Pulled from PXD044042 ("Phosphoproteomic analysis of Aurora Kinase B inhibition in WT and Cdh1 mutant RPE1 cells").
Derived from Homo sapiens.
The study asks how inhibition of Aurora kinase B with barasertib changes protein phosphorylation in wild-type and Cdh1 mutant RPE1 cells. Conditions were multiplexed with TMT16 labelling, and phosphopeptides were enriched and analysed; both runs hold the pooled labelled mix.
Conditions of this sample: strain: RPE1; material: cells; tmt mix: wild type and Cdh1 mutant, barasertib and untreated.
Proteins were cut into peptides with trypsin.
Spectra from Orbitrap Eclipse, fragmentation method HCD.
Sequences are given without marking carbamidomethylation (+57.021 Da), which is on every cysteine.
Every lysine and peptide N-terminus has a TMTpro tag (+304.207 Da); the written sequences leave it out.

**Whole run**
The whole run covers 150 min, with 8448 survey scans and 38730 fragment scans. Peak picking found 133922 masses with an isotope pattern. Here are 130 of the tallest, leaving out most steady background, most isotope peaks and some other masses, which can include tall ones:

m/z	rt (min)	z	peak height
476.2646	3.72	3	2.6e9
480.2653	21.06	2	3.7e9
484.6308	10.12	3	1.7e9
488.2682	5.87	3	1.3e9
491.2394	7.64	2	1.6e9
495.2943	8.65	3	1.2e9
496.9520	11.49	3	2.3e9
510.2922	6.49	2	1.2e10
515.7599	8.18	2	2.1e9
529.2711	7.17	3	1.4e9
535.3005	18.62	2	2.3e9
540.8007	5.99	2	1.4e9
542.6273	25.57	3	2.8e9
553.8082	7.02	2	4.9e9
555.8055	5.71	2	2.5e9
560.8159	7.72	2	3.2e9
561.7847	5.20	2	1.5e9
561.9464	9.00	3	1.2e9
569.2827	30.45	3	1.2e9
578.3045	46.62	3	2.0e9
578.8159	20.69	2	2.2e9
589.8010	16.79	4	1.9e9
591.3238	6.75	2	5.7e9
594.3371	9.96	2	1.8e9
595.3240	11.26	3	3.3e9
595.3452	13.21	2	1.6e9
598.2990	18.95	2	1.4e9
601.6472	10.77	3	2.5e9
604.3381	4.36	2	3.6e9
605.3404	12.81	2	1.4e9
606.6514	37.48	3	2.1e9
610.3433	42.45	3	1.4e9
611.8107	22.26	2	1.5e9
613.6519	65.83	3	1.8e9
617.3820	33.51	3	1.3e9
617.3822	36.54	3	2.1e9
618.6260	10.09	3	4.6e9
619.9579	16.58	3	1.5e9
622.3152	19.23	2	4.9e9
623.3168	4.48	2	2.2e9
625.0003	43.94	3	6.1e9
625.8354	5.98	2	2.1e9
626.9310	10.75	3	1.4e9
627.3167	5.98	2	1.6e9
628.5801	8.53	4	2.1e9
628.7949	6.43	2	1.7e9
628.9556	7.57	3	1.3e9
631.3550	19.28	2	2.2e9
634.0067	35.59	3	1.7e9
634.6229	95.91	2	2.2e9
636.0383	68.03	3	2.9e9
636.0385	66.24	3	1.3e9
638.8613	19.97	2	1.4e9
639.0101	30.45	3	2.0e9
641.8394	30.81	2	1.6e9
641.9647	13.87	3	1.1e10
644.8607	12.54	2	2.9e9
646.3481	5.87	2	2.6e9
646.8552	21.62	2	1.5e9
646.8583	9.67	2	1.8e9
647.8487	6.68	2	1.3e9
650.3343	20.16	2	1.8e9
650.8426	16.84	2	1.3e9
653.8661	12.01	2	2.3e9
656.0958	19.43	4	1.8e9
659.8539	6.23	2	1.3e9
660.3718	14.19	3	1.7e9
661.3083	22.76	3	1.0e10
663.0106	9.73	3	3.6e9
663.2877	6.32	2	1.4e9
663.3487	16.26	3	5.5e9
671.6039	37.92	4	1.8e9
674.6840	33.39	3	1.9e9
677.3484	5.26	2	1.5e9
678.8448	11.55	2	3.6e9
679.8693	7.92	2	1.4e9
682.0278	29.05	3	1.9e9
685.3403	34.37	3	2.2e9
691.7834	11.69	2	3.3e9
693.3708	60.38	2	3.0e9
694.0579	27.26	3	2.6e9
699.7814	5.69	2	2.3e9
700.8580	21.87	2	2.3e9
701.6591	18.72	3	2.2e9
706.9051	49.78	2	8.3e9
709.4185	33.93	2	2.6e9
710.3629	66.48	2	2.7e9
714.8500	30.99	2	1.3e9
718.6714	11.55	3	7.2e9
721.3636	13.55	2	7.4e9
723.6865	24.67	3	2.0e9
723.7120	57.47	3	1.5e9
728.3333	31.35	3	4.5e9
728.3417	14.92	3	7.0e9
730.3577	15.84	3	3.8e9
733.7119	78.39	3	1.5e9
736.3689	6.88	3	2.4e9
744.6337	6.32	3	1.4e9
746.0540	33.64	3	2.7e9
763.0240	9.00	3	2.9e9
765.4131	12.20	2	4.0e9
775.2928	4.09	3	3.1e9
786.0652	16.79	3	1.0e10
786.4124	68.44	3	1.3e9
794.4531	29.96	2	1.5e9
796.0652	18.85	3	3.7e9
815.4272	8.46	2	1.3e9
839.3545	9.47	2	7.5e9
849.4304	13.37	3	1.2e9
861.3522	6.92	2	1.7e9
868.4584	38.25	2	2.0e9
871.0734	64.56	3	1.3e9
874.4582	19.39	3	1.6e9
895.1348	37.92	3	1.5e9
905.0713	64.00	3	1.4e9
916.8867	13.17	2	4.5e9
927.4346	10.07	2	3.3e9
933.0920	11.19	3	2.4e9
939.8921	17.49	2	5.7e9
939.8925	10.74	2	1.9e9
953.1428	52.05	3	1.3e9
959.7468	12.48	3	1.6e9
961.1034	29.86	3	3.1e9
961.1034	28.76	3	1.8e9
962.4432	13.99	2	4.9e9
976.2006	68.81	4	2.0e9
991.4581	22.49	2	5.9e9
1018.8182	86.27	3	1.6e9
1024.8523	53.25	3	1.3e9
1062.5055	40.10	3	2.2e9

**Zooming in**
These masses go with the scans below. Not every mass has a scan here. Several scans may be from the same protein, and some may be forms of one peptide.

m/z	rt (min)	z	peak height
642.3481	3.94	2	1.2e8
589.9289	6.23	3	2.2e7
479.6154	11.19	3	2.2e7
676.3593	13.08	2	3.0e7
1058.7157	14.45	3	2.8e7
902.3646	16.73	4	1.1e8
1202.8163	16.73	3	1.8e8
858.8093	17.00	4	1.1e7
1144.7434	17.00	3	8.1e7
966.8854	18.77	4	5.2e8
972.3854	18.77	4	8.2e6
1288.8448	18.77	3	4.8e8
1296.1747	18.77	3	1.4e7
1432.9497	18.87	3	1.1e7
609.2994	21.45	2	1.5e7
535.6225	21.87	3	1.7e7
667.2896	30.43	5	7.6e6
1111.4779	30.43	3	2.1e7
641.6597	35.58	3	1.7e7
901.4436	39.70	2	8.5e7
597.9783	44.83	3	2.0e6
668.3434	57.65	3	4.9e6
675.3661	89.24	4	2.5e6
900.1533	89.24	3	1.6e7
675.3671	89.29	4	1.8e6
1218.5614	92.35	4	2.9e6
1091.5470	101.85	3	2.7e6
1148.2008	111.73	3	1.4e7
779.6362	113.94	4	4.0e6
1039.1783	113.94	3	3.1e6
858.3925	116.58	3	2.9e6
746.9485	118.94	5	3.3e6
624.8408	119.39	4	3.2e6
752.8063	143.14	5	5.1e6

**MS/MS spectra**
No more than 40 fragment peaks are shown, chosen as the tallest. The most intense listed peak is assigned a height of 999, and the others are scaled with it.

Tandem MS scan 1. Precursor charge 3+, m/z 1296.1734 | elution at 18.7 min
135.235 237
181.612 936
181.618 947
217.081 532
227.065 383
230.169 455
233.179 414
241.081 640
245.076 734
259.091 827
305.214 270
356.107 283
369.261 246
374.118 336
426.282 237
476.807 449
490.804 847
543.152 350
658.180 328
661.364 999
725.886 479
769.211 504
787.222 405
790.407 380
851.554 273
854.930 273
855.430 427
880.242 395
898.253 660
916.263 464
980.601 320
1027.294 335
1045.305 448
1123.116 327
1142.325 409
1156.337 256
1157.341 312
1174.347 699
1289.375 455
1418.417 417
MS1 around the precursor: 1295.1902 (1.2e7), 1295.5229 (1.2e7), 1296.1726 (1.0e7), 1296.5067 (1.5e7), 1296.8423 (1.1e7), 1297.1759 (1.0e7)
Top candidate: KNEPEDEEEEEEEEDEDEEEEDEDEE with a sodium ion in place of a proton (+21.982 Da); the site is not settled
Assignment confidence: fairly high, 90%
From: High mobility group protein B2 (HMGB2, P26583)
Identified fragments: 217.08 -> internal ED-CO, 227.07 -> internal ED-H2O, 241.08 -> internal EE-H2O, 245.08 -> internal ED, 259.09 -> internal EE, 305.21 -> cleaved tag, 356.11 -> internal EDE-H2O, 369.26 -> b1²⁺, 374.12 -> internal EDE, 426.28 -> b2²⁺, 490.80 -> b3²⁺, 543.15 -> y4, 658.18 -> y5, 661.36 -> b6²⁺, 725.89 -> b7²⁺, 769.21 -> y6-H2O, 787.22 -> y6, 790.41 -> b8²⁺, 851.55 -> b2, 854.93 -> b9²⁺, 855.43 -> b9²⁺ 13C, 898.25 -> y7-H2O, 916.26 -> y7, 980.60 -> b3, 1027.29 -> y8-H2O, 1045.31 -> y8, 1156.34 -> y9-H2O, 1157.34 -> y9-H2O 13C, 1174.35 -> y9, 1289.38 -> y10, 1418.42 -> y11

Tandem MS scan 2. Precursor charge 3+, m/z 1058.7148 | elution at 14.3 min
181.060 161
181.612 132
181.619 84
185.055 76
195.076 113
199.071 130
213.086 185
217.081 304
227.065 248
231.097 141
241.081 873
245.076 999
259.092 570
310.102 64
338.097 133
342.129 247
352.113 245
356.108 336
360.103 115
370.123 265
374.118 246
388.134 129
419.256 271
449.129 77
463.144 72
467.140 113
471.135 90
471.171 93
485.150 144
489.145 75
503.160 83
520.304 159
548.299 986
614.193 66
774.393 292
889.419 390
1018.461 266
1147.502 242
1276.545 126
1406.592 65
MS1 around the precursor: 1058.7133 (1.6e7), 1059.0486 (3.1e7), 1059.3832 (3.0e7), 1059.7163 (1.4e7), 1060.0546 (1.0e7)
Top candidate: NEPEDEEEEEEEEDEDEEEEDED
Assignment confidence: fairly high, 90%
From: High mobility group protein B2 (HMGB2, P26583)
Identified fragments: 231.10 -> internal EE-CO, 241.08 -> internal EE-H2O, 245.08 -> y2-H2O, 259.09 -> internal EE, 342.13 -> internal PED, 356.11 -> internal EDE-H2O, 360.10 -> y3-H2O, 370.12 -> internal EEE-H2O, 374.12 -> internal EDE, 388.13 -> internal EEE, 419.26 -> b1, 471.17 -> internal EPED, 489.15 -> y4-H2O, 503.16 -> internal EDEE, 520.30 -> a2, 548.30 -> b2, 774.39 -> b4, 889.42 -> b5, 1018.46 -> b6, 1147.50 -> b7, 1276.55 -> b8

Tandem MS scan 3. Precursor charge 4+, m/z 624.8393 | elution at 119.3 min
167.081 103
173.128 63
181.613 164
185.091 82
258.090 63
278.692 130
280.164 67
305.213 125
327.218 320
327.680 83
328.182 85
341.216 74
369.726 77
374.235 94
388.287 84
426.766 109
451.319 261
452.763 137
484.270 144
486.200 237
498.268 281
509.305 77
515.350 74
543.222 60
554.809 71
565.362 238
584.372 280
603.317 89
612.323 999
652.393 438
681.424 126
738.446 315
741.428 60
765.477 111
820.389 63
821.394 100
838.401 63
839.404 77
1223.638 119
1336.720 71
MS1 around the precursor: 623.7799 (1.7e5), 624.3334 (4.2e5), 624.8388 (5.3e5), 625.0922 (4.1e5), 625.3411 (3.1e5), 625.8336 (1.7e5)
Top candidate: EQTSHQIIQQM(ox)SLSNK
Assignment confidence: fairly high, 90%
From: Putative uncharacterized protein encoded by LINC02915 (LINC02915, Q8N8G6)
Identified fragments: 305.21 -> cleaved tag, 374.24 -> y4-H2O²⁺, 451.32 -> y1, 565.36 -> y2, 652.39 -> y3, 765.48 -> y4

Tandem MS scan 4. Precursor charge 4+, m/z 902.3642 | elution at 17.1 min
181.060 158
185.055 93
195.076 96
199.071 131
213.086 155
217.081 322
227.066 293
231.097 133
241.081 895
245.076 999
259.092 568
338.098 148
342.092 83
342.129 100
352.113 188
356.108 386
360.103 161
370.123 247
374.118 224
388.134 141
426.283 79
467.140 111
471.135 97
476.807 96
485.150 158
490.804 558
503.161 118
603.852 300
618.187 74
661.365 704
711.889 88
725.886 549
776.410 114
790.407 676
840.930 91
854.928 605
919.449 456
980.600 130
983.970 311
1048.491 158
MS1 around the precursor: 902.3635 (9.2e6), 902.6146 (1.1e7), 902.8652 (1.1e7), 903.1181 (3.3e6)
Against scan 1, the neutral mass is about 280.07 Da lighter. Recurring here: that scan's b2²⁺, b3, b3²⁺, b6²⁺, b7²⁺, b8²⁺ and b9²⁺.
Top candidate: KNEPEDEEEEEEEEDEDEEEEDED
Assignment confidence: fairly high, 90%
From: High mobility group protein B2 (HMGB2, P26583)
Identified fragments: 231.10 -> internal EE-CO, 241.08 -> internal EE-H2O, 245.08 -> y2-H2O, 259.09 -> internal EE, 342.13 -> internal PED, 356.11 -> internal EDE-H2O, 360.10 -> y3-H2O, 370.12 -> internal EEE-H2O, 374.12 -> internal EDE, 388.13 -> internal EEE, 426.28 -> b2²⁺, 490.80 -> b3²⁺, 503.16 -> internal EDEE, 603.85 -> b5²⁺, 618.19 -> y5-H2O, 661.37 -> b6²⁺, 725.89 -> b7²⁺, 790.41 -> b8²⁺, 854.93 -> b9²⁺, 919.45 -> b10²⁺, 980.60 -> b3, 983.97 -> b11²⁺, 1048.49 -> b12²⁺

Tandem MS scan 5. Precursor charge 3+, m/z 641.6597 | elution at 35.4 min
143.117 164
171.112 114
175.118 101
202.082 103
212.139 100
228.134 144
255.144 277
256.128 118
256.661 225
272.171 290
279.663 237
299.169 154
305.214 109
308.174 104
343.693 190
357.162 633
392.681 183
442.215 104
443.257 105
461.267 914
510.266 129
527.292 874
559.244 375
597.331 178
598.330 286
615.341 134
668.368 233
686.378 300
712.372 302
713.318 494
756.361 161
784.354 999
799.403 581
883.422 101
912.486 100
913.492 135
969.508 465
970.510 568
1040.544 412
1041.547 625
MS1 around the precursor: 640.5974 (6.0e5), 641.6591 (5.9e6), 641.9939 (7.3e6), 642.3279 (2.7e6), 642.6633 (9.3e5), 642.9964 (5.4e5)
Top candidate: SS(ph)PGAVAGLSNAPGTPR
Assignment confidence: medium, 80%
Not ruled out: S(ph)SPGAVAGLSNAPGTPR (very low, 20%)
The peaks do not settle the modification site.
From: Single-stranded DNA-binding protein 4 (SSBP4, Q9BWG4)
Identified fragments (top candidate): 143.12 -> internal AV-CO, 171.11 -> internal AV, 175.12 -> y1, 202.08 -> internal SN, 228.13 -> internal GAV, 255.14 -> y2-NH3, 256.13 -> internal PGT, 272.17 -> y2, 299.17 -> internal GAVA, 305.21 -> cleaved tag, 461.27 -> b2-H3PO4, 510.27 -> y5-NH3, 527.29 -> y5, 559.24 -> b2, 598.33 -> y6, 615.34 -> b4-H3PO4, 686.38 -> b5-H3PO4, 712.37 -> y7, 713.32 -> b4, 756.36 -> a5, 784.35 -> b5, 799.40 -> y8, 883.42 -> b6, 912.49 -> y9, 969.51 -> y10, 970.51 -> y10 13C, 1040.54 -> y11

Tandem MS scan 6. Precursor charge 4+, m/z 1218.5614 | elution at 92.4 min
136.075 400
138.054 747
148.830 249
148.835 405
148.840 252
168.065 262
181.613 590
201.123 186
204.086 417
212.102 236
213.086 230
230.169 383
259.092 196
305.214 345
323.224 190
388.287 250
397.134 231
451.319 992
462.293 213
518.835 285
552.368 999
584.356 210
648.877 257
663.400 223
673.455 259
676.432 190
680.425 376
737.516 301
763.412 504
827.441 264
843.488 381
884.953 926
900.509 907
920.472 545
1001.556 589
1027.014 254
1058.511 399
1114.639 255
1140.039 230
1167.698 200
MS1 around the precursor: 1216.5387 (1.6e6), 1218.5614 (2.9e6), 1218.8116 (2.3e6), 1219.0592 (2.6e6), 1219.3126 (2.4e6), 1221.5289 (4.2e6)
Top candidate: KGELMENDQDAM(ox)EYSS(ph)EEEEVDLQT(ph)ALTGYQTK selected as M+1
Assignment confidence: low, 40%
Not ruled out: KGELMENDQDAM(ox)EYS(ph)S(ph)EEEEVDLQTALTGYQTK selected as M+1 (very low, 25%); KGELMENDQDAM(ox)EYS(ph)SEEEEVDLQT(ph)ALTGYQTK selected as M+1 (very low, 20%)
The peaks do not settle the modification site.
From: Probable ATP-dependent RNA helicase DDX46 (DDX46, Q7L014)
Identified fragments (top candidate): 136.08 -> imm(Y), 259.09 -> internal EE, 305.21 -> cleaved tag, 451.32 -> y1, 462.29 -> b3²⁺, 518.84 -> b4²⁺, 552.37 -> y2, 584.36 -> b5²⁺, 648.88 -> b6²⁺, 663.40 -> y3-NH3, 680.43 -> y3, 737.52 -> b1, 763.41 -> b8²⁺, 827.44 -> b9²⁺, 843.49 -> y4, 884.95 -> b10²⁺, 900.51 -> y5, 920.47 -> b11²⁺, 1001.56 -> y6, 1058.51 -> b13²⁺, 1114.64 -> y7, 1140.04 -> b14²⁺, 1167.70 -> b5

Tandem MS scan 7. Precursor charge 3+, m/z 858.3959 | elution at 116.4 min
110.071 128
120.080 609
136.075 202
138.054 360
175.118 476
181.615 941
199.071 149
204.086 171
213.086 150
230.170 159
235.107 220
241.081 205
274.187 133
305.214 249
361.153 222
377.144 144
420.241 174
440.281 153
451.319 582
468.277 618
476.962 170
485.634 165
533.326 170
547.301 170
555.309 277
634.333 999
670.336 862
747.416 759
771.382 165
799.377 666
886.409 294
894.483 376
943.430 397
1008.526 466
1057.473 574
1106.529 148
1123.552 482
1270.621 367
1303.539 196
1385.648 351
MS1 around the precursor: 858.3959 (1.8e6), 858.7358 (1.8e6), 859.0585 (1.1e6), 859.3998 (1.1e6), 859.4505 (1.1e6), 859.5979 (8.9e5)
Top candidate: YSDESGNMDFDNFISCLVR
Assignment confidence: fairly high, 90%
From: Calpain small subunit 1 (CAPNS1, P04632)
Identified fragments: 120.08 -> imm(F), 136.08 -> imm(Y), 175.12 -> y1, 274.19 -> y2, 305.21 -> cleaved tag, 361.15 -> internal ISC, 377.14 -> internal FDN, 440.28 -> a1, 468.28 -> b1, 547.30 -> y4, 555.31 -> b2, 634.33 -> y5, 670.34 -> b3, 747.42 -> y6, 771.38 -> a4, 799.38 -> b4, 886.41 -> b5, 894.48 -> y7, 943.43 -> b6, 1008.53 -> y8, 1057.47 -> b7, 1106.53 -> y9-NH3, 1123.55 -> y9, 1270.62 -> y10, 1303.54 -> b9, 1385.65 -> y11

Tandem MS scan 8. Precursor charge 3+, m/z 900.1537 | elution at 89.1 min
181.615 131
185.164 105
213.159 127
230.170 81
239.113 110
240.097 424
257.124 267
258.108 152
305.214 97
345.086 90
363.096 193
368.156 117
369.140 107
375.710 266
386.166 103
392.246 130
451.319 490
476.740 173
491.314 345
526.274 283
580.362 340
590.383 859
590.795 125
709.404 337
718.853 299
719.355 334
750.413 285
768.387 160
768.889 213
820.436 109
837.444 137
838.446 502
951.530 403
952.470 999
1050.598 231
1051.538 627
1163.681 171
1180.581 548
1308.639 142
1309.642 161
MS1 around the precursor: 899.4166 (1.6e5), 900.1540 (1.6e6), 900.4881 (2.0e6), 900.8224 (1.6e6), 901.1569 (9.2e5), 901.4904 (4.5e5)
Top candidate: SVVCSDVEQQVIVIEEEK
Assignment confidence: high, 99%
From: Probable ATP-dependent RNA helicase DDX46 (DDX46, Q7L014)
Identified fragments: 185.16 -> internal VI-CO, 213.16 -> internal VI, 240.10 -> internal EQ-H2O, 257.12 -> internal QQ, 258.11 -> internal EQ, 305.21 -> cleaved tag, 345.09 -> internal CSD-H2O, 363.10 -> internal CSD, 368.16 -> internal EQQ-H2O, 386.17 -> internal EQQ, 392.25 -> b1, 451.32 -> y1, 491.31 -> b2, 580.36 -> y2, 590.38 -> b3, 709.40 -> y3, 750.41 -> b4, 820.44 -> y4-H2O, 837.44 -> b5, 838.45 -> y4, 951.53 -> y5, 952.47 -> b6, 1050.60 -> y6, 1051.54 -> b7, 1163.68 -> y7, 1180.58 -> b8, 1308.64 -> b9, 1309.64 -> b9 13C

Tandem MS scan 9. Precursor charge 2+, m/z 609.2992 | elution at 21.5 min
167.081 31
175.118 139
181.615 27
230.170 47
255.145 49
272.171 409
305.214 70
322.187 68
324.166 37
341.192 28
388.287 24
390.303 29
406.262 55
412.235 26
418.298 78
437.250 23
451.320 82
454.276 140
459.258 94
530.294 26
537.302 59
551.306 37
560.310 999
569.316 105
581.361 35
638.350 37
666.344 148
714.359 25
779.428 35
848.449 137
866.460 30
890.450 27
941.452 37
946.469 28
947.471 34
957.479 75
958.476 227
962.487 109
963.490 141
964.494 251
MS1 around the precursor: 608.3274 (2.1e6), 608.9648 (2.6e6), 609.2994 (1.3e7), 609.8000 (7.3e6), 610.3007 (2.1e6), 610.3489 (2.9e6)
Top candidate: TMELS(ph)PR
Assignment confidence: high, 99%
From: Zinc finger homeobox protein 3 (ZFHX3, Q15911)
Identified fragments: 175.12 -> y1, 255.15 -> y2-NH3, 272.17 -> y2, 305.21 -> cleaved tag, 341.19 -> y3-H3PO4, 406.26 -> b1, 454.28 -> y4-H3PO4, 537.30 -> b2, 560.31 -> p-H3PO4²⁺, 638.35 -> a3, 666.34 -> b3, 714.36 -> y6-H3PO4, 779.43 -> b4, 848.45 -> b5-H3PO4

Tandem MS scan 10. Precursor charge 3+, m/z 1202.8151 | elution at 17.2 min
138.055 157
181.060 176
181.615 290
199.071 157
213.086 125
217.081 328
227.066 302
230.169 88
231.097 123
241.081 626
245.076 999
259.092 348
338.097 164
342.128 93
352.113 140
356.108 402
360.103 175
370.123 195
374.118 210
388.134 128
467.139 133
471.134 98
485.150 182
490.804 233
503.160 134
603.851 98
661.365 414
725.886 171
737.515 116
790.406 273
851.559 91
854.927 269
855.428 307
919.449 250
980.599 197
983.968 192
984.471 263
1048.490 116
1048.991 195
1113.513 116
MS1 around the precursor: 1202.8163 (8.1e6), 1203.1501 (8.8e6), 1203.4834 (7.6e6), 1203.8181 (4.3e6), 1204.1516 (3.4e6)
The same neutral mass as scan 4, at another charge and at about the same time. Recurring here: that scan's b5²⁺, b6²⁺, b7²⁺, b8²⁺, b9²⁺, b10²⁺, b11²⁺ and b12²⁺.
Top candidate: KNEPEDEEEEEEEEDEDEEEEDED
Assignment confidence: fairly high, 90%
From: High mobility group protein B2 (HMGB2, P26583)
Identified fragments: 245.08 -> y2-H2O, 342.13 -> internal PED, 356.11 -> internal EDE-H2O, 360.10 -> y3-H2O, 370.12 -> internal EEE-H2O, 374.12 -> internal EDE, 388.13 -> internal EEE, 490.80 -> b3²⁺, 503.16 -> internal EDEE, 603.85 -> b5²⁺, 661.37 -> b6²⁺, 725.89 -> b7²⁺, 737.52 -> b1, 790.41 -> b8²⁺, 851.56 -> b2, 854.93 -> b9²⁺, 855.43 -> b9²⁺ 13C, 919.45 -> b10²⁺, 980.60 -> b3, 983.97 -> b11²⁺, 984.47 -> b11²⁺ 13C, 1048.49 -> b12²⁺, 1048.99 -> b12²⁺ 13C

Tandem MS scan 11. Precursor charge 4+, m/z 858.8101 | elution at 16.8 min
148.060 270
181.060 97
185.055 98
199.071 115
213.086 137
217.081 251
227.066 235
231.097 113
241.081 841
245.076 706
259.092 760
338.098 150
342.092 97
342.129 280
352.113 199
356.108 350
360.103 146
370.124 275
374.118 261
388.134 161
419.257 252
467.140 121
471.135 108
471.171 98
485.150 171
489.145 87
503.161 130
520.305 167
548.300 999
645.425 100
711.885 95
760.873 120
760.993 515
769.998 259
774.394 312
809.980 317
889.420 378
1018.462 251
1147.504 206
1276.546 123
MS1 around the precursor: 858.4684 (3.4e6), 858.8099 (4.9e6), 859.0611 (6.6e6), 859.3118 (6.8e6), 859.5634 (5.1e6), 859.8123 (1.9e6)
Compared with scan 2, the neutral mass is about 258.09 Da heavier. Recurring here: scan 2's b1, b2, b4, b5, b6, b7 and b8.
Top candidate: NEPEDEEEEEEEEDEDEEEEDEDEE
Assignment confidence: fairly high, 90%
From: High mobility group protein B2 (HMGB2, P26583)
Identified fragments: 148.06 -> y1, 259.09 -> y2-H2O, 342.09 -> internal DED-H2O, 342.13 -> internal PED, 360.10 -> internal DED, 370.12 -> internal EEE-H2O, 374.12 -> y3-H2O, 388.13 -> internal EEE, 419.26 -> b1, 471.17 -> internal EPED, 489.15 -> internal EDED, 503.16 -> y4-H2O, 520.31 -> a2, 548.30 -> b2, 774.39 -> b4, 889.42 -> b5, 1018.46 -> b6, 1147.50 -> b7, 1276.55 -> b8

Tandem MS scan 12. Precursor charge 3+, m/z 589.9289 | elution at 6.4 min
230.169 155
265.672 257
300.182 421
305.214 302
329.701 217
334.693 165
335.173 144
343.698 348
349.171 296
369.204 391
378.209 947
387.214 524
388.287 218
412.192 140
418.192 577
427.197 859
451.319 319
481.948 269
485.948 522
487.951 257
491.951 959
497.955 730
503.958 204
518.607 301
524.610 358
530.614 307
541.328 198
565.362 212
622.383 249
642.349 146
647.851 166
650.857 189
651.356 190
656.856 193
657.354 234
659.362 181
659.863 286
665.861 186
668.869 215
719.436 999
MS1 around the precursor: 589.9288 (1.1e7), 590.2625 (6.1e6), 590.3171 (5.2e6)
Top candidate: S(ph)RS(ph)SS(ph)PGNK
Assignment confidence: medium, 70%
Not ruled out: S(ph)RSS(ph)S(ph)PGNK (very low, 15%); S(ph)RS(ph)S(ph)SPGNK (very low, 10%)
The peaks do not settle the modification site.
From: Probable ATP-dependent RNA helicase DDX46 (DDX46, Q7L014)
Identified fragments (top candidate): 265.67 -> b2-H3PO4²⁺, 305.21 -> cleaved tag, 349.17 -> b3-H3PO4²⁺, 451.32 -> y1, 565.36 -> y2, 622.38 -> y3, 719.44 -> y4

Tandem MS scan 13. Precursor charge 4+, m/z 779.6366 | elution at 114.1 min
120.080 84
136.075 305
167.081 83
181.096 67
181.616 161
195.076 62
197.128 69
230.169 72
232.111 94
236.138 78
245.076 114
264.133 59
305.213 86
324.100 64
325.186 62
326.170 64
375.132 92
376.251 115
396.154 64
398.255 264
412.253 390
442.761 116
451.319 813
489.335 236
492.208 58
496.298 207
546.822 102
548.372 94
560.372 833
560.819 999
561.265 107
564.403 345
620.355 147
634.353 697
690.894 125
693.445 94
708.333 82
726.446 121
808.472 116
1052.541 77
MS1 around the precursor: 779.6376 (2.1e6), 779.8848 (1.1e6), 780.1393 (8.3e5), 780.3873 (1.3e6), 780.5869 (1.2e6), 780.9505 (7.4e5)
Top candidate: ALAPS(ph)PPAEFIYYCVDEDELK
Assignment confidence: fairly high, 90%
From: Isoform 4 of Methyl-CpG-binding domain protein 1 (MBD1, Q9UIS9-4) (or a close relative)
Identified fragments: 120.08 -> imm(F), 136.08 -> imm(Y), 245.08 -> internal DE, 305.21 -> cleaved tag, 324.10 -> internal YC, 375.13 -> internal CVD, 376.25 -> b1, 451.32 -> y1, 489.34 -> b2, 560.37 -> b3, 564.40 -> y2, 693.45 -> y3, 726.45 -> b5-H3PO4, 808.47 -> y4, 1052.54 -> y6

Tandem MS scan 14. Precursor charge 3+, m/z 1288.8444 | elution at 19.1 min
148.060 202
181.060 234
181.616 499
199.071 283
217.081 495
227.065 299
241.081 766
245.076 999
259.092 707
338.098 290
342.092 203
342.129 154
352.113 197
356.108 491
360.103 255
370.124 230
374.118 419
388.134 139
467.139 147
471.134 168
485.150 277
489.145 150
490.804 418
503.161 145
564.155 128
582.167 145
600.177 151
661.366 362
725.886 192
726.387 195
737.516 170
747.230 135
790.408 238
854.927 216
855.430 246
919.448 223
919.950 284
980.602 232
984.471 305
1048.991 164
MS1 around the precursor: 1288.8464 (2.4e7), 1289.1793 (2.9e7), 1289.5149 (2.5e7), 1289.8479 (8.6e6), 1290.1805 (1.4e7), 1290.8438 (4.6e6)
Against scan 1, this peptide measures about 21.99 Da lighter. The peaks in common include scan 1's b3, b3²⁺, b6²⁺, b7²⁺, b8²⁺ and b9²⁺.
Top candidate: KNEPEDEEEEEEEEDEDEEEEDEDEE
Assignment confidence: fairly high, 90%
From: High mobility group protein B2 (HMGB2, P26583)
Identified fragments: 148.06 -> y1, 259.09 -> y2-H2O, 342.09 -> internal DED-H2O, 342.13 -> internal PED, 360.10 -> internal DED, 370.12 -> internal EEE-H2O, 374.12 -> y3-H2O, 388.13 -> internal EEE, 489.15 -> internal EDED, 490.80 -> b3²⁺, 503.16 -> y4-H2O, 661.37 -> b6²⁺, 725.89 -> b7²⁺, 726.39 -> b7²⁺ 13C, 737.52 -> b1, 747.23 -> y6-H2O, 790.41 -> b8²⁺, 854.93 -> b9²⁺, 855.43 -> b9²⁺ 13C, 919.45 -> b10²⁺, 919.95 -> b10²⁺ 13C, 980.60 -> b3

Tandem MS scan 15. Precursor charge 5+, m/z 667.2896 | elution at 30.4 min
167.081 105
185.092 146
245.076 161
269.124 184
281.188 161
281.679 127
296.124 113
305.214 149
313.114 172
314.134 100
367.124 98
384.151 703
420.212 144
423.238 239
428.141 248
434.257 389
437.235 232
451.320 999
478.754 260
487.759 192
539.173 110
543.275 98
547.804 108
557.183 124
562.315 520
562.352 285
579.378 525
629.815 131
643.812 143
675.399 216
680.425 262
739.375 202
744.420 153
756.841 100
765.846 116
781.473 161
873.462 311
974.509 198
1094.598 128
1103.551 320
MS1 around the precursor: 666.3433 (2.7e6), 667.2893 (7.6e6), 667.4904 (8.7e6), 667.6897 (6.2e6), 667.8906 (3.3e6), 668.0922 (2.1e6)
Top candidate: EQLS(ph)ETEGS(ph)GEDEPGNDPSETTQK
Assignment confidence: fairly high, 95%
From: Ubiquitin carboxyl-terminal hydrolase 4 (USP4, Q13107)
Identified fragments: 167.08 -> internal PS-H2O, 185.09 -> internal PS, 245.08 -> internal ED, 269.12 -> internal PGN, 281.68 -> y2-NH3²⁺, 296.12 -> internal PSE-H2O, 305.21 -> cleaved tag, 314.13 -> internal PSE, 384.15 -> internal PGND, 434.26 -> b1, 451.32 -> y1, 547.80 -> y7²⁺, 562.32 -> b2, 562.35 -> y2-NH3, 579.38 -> y2, 675.40 -> b3, 680.43 -> y3, 739.38 -> y11²⁺, 744.42 -> b4-H3PO4, 781.47 -> y4, 873.46 -> b5-H3PO4, 974.51 -> b6-H3PO4, 1094.60 -> y7, 1103.55 -> b7-H3PO4

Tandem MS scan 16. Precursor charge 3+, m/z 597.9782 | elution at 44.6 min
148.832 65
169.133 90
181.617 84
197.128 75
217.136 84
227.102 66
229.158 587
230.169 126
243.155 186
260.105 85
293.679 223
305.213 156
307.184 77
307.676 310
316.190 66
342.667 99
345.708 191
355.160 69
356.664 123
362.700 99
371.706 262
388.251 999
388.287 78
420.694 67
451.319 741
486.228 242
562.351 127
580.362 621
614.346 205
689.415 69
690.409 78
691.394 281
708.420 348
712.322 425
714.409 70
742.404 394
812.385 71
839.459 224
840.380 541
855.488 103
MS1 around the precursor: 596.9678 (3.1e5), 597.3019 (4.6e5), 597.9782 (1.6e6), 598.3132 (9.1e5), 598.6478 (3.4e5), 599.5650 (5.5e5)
Top candidate: T(ph)PEQIMQEK
Assignment confidence: high, 99%
From: Centromere protein H (CENPH, Q9H3R5)
Identified fragments: 227.10 -> internal PE, 260.11 -> internal MQ, 305.21 -> cleaved tag, 345.71 -> y3-H2O²⁺, 355.16 -> internal PEQ, 451.32 -> y1, 486.23 -> b1, 562.35 -> y2-H2O, 580.36 -> y2, 614.35 -> b3-H3PO4, 690.41 -> y3-H2O, 691.39 -> y3-NH3, 708.42 -> y3, 712.32 -> b3, 742.40 -> b4-H3PO4, 812.39 -> a4, 839.46 -> y4, 840.38 -> b4, 855.49 -> b5-H3PO4

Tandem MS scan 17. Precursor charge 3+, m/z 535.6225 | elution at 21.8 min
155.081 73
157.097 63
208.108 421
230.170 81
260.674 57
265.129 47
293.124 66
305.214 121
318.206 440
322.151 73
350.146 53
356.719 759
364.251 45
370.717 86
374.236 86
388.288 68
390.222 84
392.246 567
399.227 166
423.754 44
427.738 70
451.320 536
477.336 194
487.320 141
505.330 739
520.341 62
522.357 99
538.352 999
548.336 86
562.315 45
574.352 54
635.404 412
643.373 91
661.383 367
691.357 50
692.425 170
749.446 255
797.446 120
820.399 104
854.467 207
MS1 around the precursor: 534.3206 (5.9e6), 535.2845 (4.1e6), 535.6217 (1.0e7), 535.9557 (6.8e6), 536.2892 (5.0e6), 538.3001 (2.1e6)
Top candidate: SLSS(ph)PGGPSK
Assignment confidence: medium, 70%
Not ruled out: SLS(ph)SPGGPSK (very low, 25%)
The peaks do not settle the modification site.
From: Tether containing UBX domain for GLUT4 (ASPSCR1, Q9BZE9)
Identified fragments (top candidate): 155.08 -> internal PG, 260.67 -> y2-H2O²⁺, 305.21 -> cleaved tag, 318.21 -> y3²⁺, 364.25 -> a1, 392.25 -> b1, 423.75 -> y6²⁺, 451.32 -> y1, 477.34 -> a2, 487.32 -> b2-H2O, 505.33 -> b2, 520.34 -> y2-H2O, 538.35 -> y2, 574.35 -> b3-H2O, 635.40 -> y3, 661.38 -> b4-H3PO4, 692.43 -> y4, 749.45 -> y5

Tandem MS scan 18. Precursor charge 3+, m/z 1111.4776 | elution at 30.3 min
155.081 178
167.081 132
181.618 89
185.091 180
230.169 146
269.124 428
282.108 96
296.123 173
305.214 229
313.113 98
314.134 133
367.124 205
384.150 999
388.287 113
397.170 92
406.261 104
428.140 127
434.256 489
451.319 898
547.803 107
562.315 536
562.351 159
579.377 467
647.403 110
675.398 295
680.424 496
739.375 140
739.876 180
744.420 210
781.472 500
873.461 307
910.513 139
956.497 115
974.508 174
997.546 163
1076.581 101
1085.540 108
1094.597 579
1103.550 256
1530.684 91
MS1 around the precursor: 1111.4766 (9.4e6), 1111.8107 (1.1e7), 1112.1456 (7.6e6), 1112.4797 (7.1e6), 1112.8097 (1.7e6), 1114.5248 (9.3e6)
The same neutral mass as scan 15, at another charge and at about the same time. The peaks in common include scan 15's b3, y1, y2, y3, y4, y7, y7²⁺ and y11²⁺.
Top candidate: EQLS(ph)ETEGS(ph)GEDEPGNDPSETTQK
Assignment confidence: medium, 80%
Not ruled out: EQLSET(ph)EGS(ph)GEDEPGNDPSETTQK (very low, 20%)
The peaks do not settle the modification site.
From: Ubiquitin carboxyl-terminal hydrolase 4 (USP4, Q13107)
Identified fragments (top candidate): 155.08 -> internal PG, 167.08 -> internal PS-H2O, 185.09 -> internal PS, 269.12 -> internal PGN, 296.12 -> internal PSE-H2O, 305.21 -> cleaved tag, 314.13 -> internal PSE, 384.15 -> internal PGND, 406.26 -> a1, 434.26 -> b1, 451.32 -> y1, 547.80 -> y7²⁺, 562.32 -> b2, 562.35 -> y2-NH3, 579.38 -> y2, 647.40 -> a3, 675.40 -> b3, 680.42 -> y3, 739.38 -> y11²⁺, 739.88 -> y11²⁺ 13C, 744.42 -> b4-H3PO4, 781.47 -> y4, 873.46 -> b5-H3PO4, 910.51 -> y5, 974.51 -> b6-H3PO4, 997.55 -> y6, 1076.58 -> y7-H2O, 1094.60 -> y7, 1103.55 -> b7-H3PO4

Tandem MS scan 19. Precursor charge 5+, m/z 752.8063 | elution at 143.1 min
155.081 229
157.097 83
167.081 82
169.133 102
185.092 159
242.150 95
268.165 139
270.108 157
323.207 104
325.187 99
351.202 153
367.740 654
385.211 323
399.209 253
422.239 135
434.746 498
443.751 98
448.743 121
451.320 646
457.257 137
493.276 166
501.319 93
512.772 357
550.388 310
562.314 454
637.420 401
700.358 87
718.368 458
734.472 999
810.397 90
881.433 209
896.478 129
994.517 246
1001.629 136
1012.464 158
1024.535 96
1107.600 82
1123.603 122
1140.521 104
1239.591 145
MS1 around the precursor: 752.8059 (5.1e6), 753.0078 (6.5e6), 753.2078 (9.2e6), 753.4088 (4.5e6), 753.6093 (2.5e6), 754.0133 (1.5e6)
Top candidate: EGASS(ph)PVQVPGPVAASTEALLQAVDPGLPSVK
Assignment confidence: medium, 70%
Not ruled out: EGAS(ph)SPVQVPGPVAASTEALLQAVDPGLPSVK (very low, 20%)
The peaks do not settle the modification site.
From: Isoform 4 of Methyl-CpG-binding domain protein 1 (MBD1, Q9UIS9-4) (or a close relative)
Identified fragments (top candidate): 155.08 -> internal PG, 157.10 -> internal PS-CO, 167.08 -> internal PS-H2O, 185.09 -> internal PS, 242.15 -> internal LQ, 268.17 -> internal PVA, 270.11 -> internal DPG, 325.19 -> internal PVQ, 351.20 -> internal VPGP, 367.74 -> y4²⁺, 422.24 -> internal PGPVA, 451.32 -> y1, 493.28 -> internal PGPVAA, 501.32 -> y7²⁺, 550.39 -> y2, 562.31 -> b3, 637.42 -> y3, 718.37 -> b5-H3PO4, 734.47 -> y4, 1001.63 -> y7, 1012.46 -> b7, 1140.52 -> b8, 1239.59 -> b9

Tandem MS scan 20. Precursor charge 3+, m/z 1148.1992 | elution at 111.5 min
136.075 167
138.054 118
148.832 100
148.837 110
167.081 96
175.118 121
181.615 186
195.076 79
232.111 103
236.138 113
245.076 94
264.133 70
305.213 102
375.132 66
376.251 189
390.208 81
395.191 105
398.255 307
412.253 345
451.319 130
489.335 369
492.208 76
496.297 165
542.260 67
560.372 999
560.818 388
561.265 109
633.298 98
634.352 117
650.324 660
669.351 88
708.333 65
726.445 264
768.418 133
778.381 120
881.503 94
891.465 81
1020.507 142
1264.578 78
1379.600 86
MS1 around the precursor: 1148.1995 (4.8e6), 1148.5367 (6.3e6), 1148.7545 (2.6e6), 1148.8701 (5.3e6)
Top candidate: ALAPS(ph)PPAEFIYYCVDEDELQPYTNR
Assignment confidence: fairly high, 90%
From: a variant or close relative of Isoform 4 of Methyl-CpG-binding domain protein 1 (MBD1, Q9UIS9-4)
Identified fragments: 136.08 -> imm(Y), 175.12 -> y1, 245.08 -> internal DE, 305.21 -> cleaved tag, 375.13 -> internal CVD, 376.25 -> b1, 390.21 -> y3, 395.19 -> internal PPAE, 489.34 -> b2, 542.26 -> internal PPAEF, 560.37 -> b3, 633.30 -> y5-NH3, 650.32 -> y5, 726.45 -> b5-H3PO4, 778.38 -> y6, 891.47 -> y7, 1020.51 -> y8, 1264.58 -> y10, 1379.60 -> y11

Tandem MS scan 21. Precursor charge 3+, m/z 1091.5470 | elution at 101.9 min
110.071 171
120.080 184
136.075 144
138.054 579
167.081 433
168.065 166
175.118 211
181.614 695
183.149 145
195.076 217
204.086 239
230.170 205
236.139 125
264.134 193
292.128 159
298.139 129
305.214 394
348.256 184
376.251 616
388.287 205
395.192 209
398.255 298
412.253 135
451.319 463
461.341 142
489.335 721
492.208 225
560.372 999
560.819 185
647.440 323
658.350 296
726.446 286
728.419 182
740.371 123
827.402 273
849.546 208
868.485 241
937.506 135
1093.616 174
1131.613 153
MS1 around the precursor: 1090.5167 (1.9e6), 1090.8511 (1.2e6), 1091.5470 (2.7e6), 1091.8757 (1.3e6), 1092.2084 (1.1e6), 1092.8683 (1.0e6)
Top candidate: ALAPS(ph)PPAEFIYYCVDEDELKR selected as M+1
Assignment confidence: fairly high, 90%
From: Isoform 4 of Methyl-CpG-binding domain protein 1 (MBD1, Q9UIS9-4) (or a close relative)
Identified fragments: 120.08 -> imm(F), 136.08 -> imm(Y), 175.12 -> y1, 298.14 -> internal PAE, 305.21 -> cleaved tag, 348.26 -> a1, 376.25 -> b1, 395.19 -> internal PPAE, 461.34 -> a2, 489.34 -> b2, 560.37 -> b3, 726.45 -> b5-H3PO4, 849.55 -> y4, 1093.62 -> y6

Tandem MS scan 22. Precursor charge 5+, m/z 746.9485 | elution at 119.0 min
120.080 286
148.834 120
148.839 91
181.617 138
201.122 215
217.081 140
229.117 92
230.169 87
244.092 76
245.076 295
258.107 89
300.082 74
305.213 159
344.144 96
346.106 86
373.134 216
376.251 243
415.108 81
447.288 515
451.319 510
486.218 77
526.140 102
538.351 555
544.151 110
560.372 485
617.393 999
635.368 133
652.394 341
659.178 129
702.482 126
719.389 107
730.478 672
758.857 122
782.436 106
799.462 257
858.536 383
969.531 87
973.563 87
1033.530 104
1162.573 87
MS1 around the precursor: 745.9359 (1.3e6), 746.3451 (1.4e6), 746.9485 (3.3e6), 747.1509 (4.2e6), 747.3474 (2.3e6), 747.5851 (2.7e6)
Top candidate: AALGLQDS(ph)DDEDAAVDIDEQIESM(ox)FNSK
Assignment confidence: fairly high, 90%
From: Probable ATP-dependent RNA helicase DDX46 (DDX46, Q7L014)
Identified fragments: 120.08 -> imm(F), 201.12 -> internal DI-CO, 217.08 -> internal ES, 229.12 -> internal DI, 244.09 -> internal QD, 245.08 -> internal DE, 258.11 -> internal EQ, 305.21 -> cleaved tag, 344.14 -> internal DID, 373.13 -> internal DEQ, 376.25 -> b1, 447.29 -> b2, 451.32 -> y1, 486.22 -> internal IDEQ, 538.35 -> y2, 560.37 -> b3, 617.39 -> b4, 635.37 -> y3-NH3, 652.39 -> y3, 702.48 -> a5, 730.48 -> b5, 782.44 -> y4-NH3, 799.46 -> y4, 858.54 -> b6, 969.53 -> y6-CH4SO, 973.56 -> b7, 1033.53 -> y6, 1162.57 -> y7

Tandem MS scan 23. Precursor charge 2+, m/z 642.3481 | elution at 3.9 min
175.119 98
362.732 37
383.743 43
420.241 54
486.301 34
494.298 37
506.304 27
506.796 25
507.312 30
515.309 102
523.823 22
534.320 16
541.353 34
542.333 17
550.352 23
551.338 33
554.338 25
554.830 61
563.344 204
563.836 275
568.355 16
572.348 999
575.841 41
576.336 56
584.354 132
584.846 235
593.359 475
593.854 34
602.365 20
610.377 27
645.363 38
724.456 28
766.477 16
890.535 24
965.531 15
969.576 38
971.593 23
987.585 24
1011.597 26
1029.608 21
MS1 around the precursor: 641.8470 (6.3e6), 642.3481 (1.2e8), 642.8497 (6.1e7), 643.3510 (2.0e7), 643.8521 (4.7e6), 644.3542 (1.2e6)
Top candidate: unidentified

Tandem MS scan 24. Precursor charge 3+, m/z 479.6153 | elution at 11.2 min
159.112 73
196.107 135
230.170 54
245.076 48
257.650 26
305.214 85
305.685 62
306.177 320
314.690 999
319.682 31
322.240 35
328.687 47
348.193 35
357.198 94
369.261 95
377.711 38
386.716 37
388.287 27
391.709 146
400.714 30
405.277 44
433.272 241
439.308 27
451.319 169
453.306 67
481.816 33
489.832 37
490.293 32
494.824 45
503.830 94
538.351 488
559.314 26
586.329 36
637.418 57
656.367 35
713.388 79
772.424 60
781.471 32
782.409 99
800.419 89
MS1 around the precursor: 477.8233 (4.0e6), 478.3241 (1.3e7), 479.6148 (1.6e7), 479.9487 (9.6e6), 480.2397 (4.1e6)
Top candidate: QGS(-h2o)PGSVSK
Assignment confidence: fairly high, 90%
From: Insulin-like growth factor 2 mRNA-binding protein 3 (IGF2BP3, O00425)
Identified fragments: 305.21 -> cleaved tag, 405.28 -> a1, 433.27 -> b1, 451.32 -> y1, 490.29 -> b2, 538.35 -> y2, 559.31 -> b3, 637.42 -> y3, 656.37 -> b4, 713.39 -> b5, 772.42 -> a6, 781.47 -> y5, 782.41 -> b6-H2O, 800.42 -> b6

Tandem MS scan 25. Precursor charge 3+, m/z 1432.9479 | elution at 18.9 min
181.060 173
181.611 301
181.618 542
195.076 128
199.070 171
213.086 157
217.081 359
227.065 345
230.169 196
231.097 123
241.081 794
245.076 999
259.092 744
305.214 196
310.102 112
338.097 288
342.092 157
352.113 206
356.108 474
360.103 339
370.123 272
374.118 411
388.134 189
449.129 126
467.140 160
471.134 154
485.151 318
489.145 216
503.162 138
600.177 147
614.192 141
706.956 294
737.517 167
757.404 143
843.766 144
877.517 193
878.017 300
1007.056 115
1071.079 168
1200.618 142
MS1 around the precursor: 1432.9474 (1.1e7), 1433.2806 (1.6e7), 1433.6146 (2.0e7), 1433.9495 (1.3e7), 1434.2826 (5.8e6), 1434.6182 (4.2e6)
Relative to scan 14, this peptide measures about 432.31 Da heavier. Recurring here: that scan's b1. Moved by the same mass, divided by the ion's charge: that scan's b3²⁺ to 706.96 (b4²⁺ here), b6²⁺ to 877.52 (b7²⁺ here), b9²⁺ to 1071.08 (b10²⁺ here).
Top candidate: KKNEPEDEEEEEEEEDEDEEEEDEDEE
Assignment confidence: low, 60%
From: High mobility group protein B2 (HMGB2, P26583), if the peptide is right
Identified fragments: 259.09 -> y2-H2O, 305.21 -> cleaved tag, 374.12 -> y3-H2O, 503.16 -> y4-H2O, 706.96 -> b4²⁺, 737.52 -> b1, 877.52 -> b7²⁺, 878.02 -> b7²⁺ 13C, 1071.08 -> b10²⁺

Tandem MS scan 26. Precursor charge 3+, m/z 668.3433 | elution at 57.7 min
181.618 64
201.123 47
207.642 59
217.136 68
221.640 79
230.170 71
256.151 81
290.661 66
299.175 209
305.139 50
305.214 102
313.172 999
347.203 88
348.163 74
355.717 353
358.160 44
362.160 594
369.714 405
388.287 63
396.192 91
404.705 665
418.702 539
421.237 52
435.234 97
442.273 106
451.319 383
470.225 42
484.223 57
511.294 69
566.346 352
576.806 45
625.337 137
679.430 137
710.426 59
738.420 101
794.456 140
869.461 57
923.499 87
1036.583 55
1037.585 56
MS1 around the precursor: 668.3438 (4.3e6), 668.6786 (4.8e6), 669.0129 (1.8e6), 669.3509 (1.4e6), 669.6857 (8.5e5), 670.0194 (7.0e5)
Top candidate: HS(ph)NLMLEDLDK
Assignment confidence: high, 99%
From: Protein 4.1 (EPB41, P11171)
Identified fragments: 221.64 -> b1²⁺, 256.15 -> b2-H3PO4²⁺, 305.14 -> b2²⁺, 305.21 -> cleaved tag, 313.17 -> b3-H3PO4²⁺, 358.16 -> internal LED, 362.16 -> b3²⁺, 369.71 -> b4-H3PO4²⁺, 418.70 -> b4²⁺, 435.23 -> b5-H3PO4²⁺, 442.27 -> b1, 451.32 -> y1, 484.22 -> b5²⁺, 511.29 -> b2-H3PO4, 566.35 -> y2, 625.34 -> b3-H3PO4, 679.43 -> y3, 738.42 -> b4-H3PO4, 794.46 -> y4, 869.46 -> b5-H3PO4, 923.50 -> y5, 1036.58 -> y6, 1037.59 -> y6 13C

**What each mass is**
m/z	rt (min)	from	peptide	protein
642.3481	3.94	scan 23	unassigned	-
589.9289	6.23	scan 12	S(ph)RS(ph)SS(ph)PGNK (site uncertain)	DDX46
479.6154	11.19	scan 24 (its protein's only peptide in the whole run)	QGS(-h2o)PGSVSK	IGF2BP3 (rests on one peptide)
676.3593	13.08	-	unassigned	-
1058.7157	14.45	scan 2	NEPEDEEEEEEEEDEDEEEEDED	HMGB2
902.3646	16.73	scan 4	KNEPEDEEEEEEEEDEDEEEEDED	HMGB2
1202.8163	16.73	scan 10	KNEPEDEEEEEEEEDEDEEEEDED	HMGB2
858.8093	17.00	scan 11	NEPEDEEEEEEEEDEDEEEEDEDEE	HMGB2
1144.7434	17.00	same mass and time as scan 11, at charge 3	NEPEDEEEEEEEEDEDEEEEDEDEE	HMGB2
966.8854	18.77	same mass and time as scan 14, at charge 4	KNEPEDEEEEEEEEDEDEEEEDEDEE	HMGB2
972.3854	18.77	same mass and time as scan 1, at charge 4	KNEPEDEEEEEEEEDEDEEEEDEDEE plus a sodium ion in place of a proton (+21.982 Da), site not determined	HMGB2
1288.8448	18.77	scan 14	KNEPEDEEEEEEEEDEDEEEEDEDEE	HMGB2
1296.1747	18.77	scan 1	KNEPEDEEEEEEEEDEDEEEEDEDEE, carrying a sodium ion in place of a proton (+21.982 Da) at an undetermined site	HMGB2
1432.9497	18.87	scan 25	KKNEPEDEEEEEEEEDEDEEEEDEDEE (uncertain)	HMGB2, if the peptide is right
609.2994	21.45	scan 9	TMELS(ph)PR	ZFHX3
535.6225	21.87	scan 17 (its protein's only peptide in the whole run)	SLSS(ph)PGGPSK (site uncertain)	ASPSCR1 (rests on one peptide)
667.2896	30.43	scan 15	EQLS(ph)ETEGS(ph)GEDEPGNDPSETTQK	USP4
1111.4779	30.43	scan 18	EQLS(ph)ETEGS(ph)GEDEPGNDPSETTQK (site uncertain)	USP4
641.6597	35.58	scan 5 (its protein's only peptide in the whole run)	SS(ph)PGAVAGLSNAPGTPR (site uncertain)	SSBP4 (rests on one peptide)
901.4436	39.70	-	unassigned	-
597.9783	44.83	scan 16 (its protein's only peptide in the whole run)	T(ph)PEQIMQEK	CENPH (rests on one peptide)
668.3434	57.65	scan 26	HS(ph)NLMLEDLDK	EPB41
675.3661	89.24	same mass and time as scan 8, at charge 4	SVVCSDVEQQVIVIEEEK	DDX46
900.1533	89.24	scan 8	SVVCSDVEQQVIVIEEEK	DDX46
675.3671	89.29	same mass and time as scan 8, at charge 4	SVVCSDVEQQVIVIEEEK	DDX46
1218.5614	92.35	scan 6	KGELMENDQDAM(ox)EYSS(ph)EEEEVDLQT(ph)ALTGYQTK selected as M+1 (site uncertain)	DDX46
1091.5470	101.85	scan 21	ALAPS(ph)PPAEFIYYCVDEDELKR selected as M+1	MBD1 (or a close relative)
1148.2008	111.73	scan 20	ALAPS(ph)PPAEFIYYCVDEDELQPYTNR	a variant or close relative of MBD1
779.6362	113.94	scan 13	ALAPS(ph)PPAEFIYYCVDEDELK	MBD1 (or a close relative)
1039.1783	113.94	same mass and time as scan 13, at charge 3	ALAPS(ph)PPAEFIYYCVDEDELK	MBD1 (or a close relative)
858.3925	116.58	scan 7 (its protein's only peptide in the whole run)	YSDESGNMDFDNFISCLVR	CAPNS1 (rests on one peptide)
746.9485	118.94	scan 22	AALGLQDS(ph)DDEDAAVDIDEQIESM(ox)FNSK	DDX46
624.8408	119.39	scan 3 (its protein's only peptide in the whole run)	EQTSHQIIQQM(ox)SLSNK	LINC02915 (rests on one peptide)
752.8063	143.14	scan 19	EGASS(ph)PVQVPGPVAASTEALLQAVDPGLPSVK (site uncertain)	MBD1 (or a close relative)

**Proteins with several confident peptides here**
- Scans 1, 2, 4, 10, 11 and 14: 4 peptides of High mobility group protein B2 (HMGB2, P26583). These scans cover residues 184-209 of its 209 residues. Scan 25 may belong here too.
- Scans 6, 8, 12 and 22: 4 peptides of Probable ATP-dependent RNA helicase DDX46 (DDX46, Q7L014). These scans cover residues 102-110, 281-313, 587-604 and 797-824 of its 1031 residues.
- Scans 13, 19, 20 and 21: 4 peptides of Isoform 4 of Methyl-CpG-binding domain protein 1 (MBD1, Q9UIS9-4) or of its close relatives.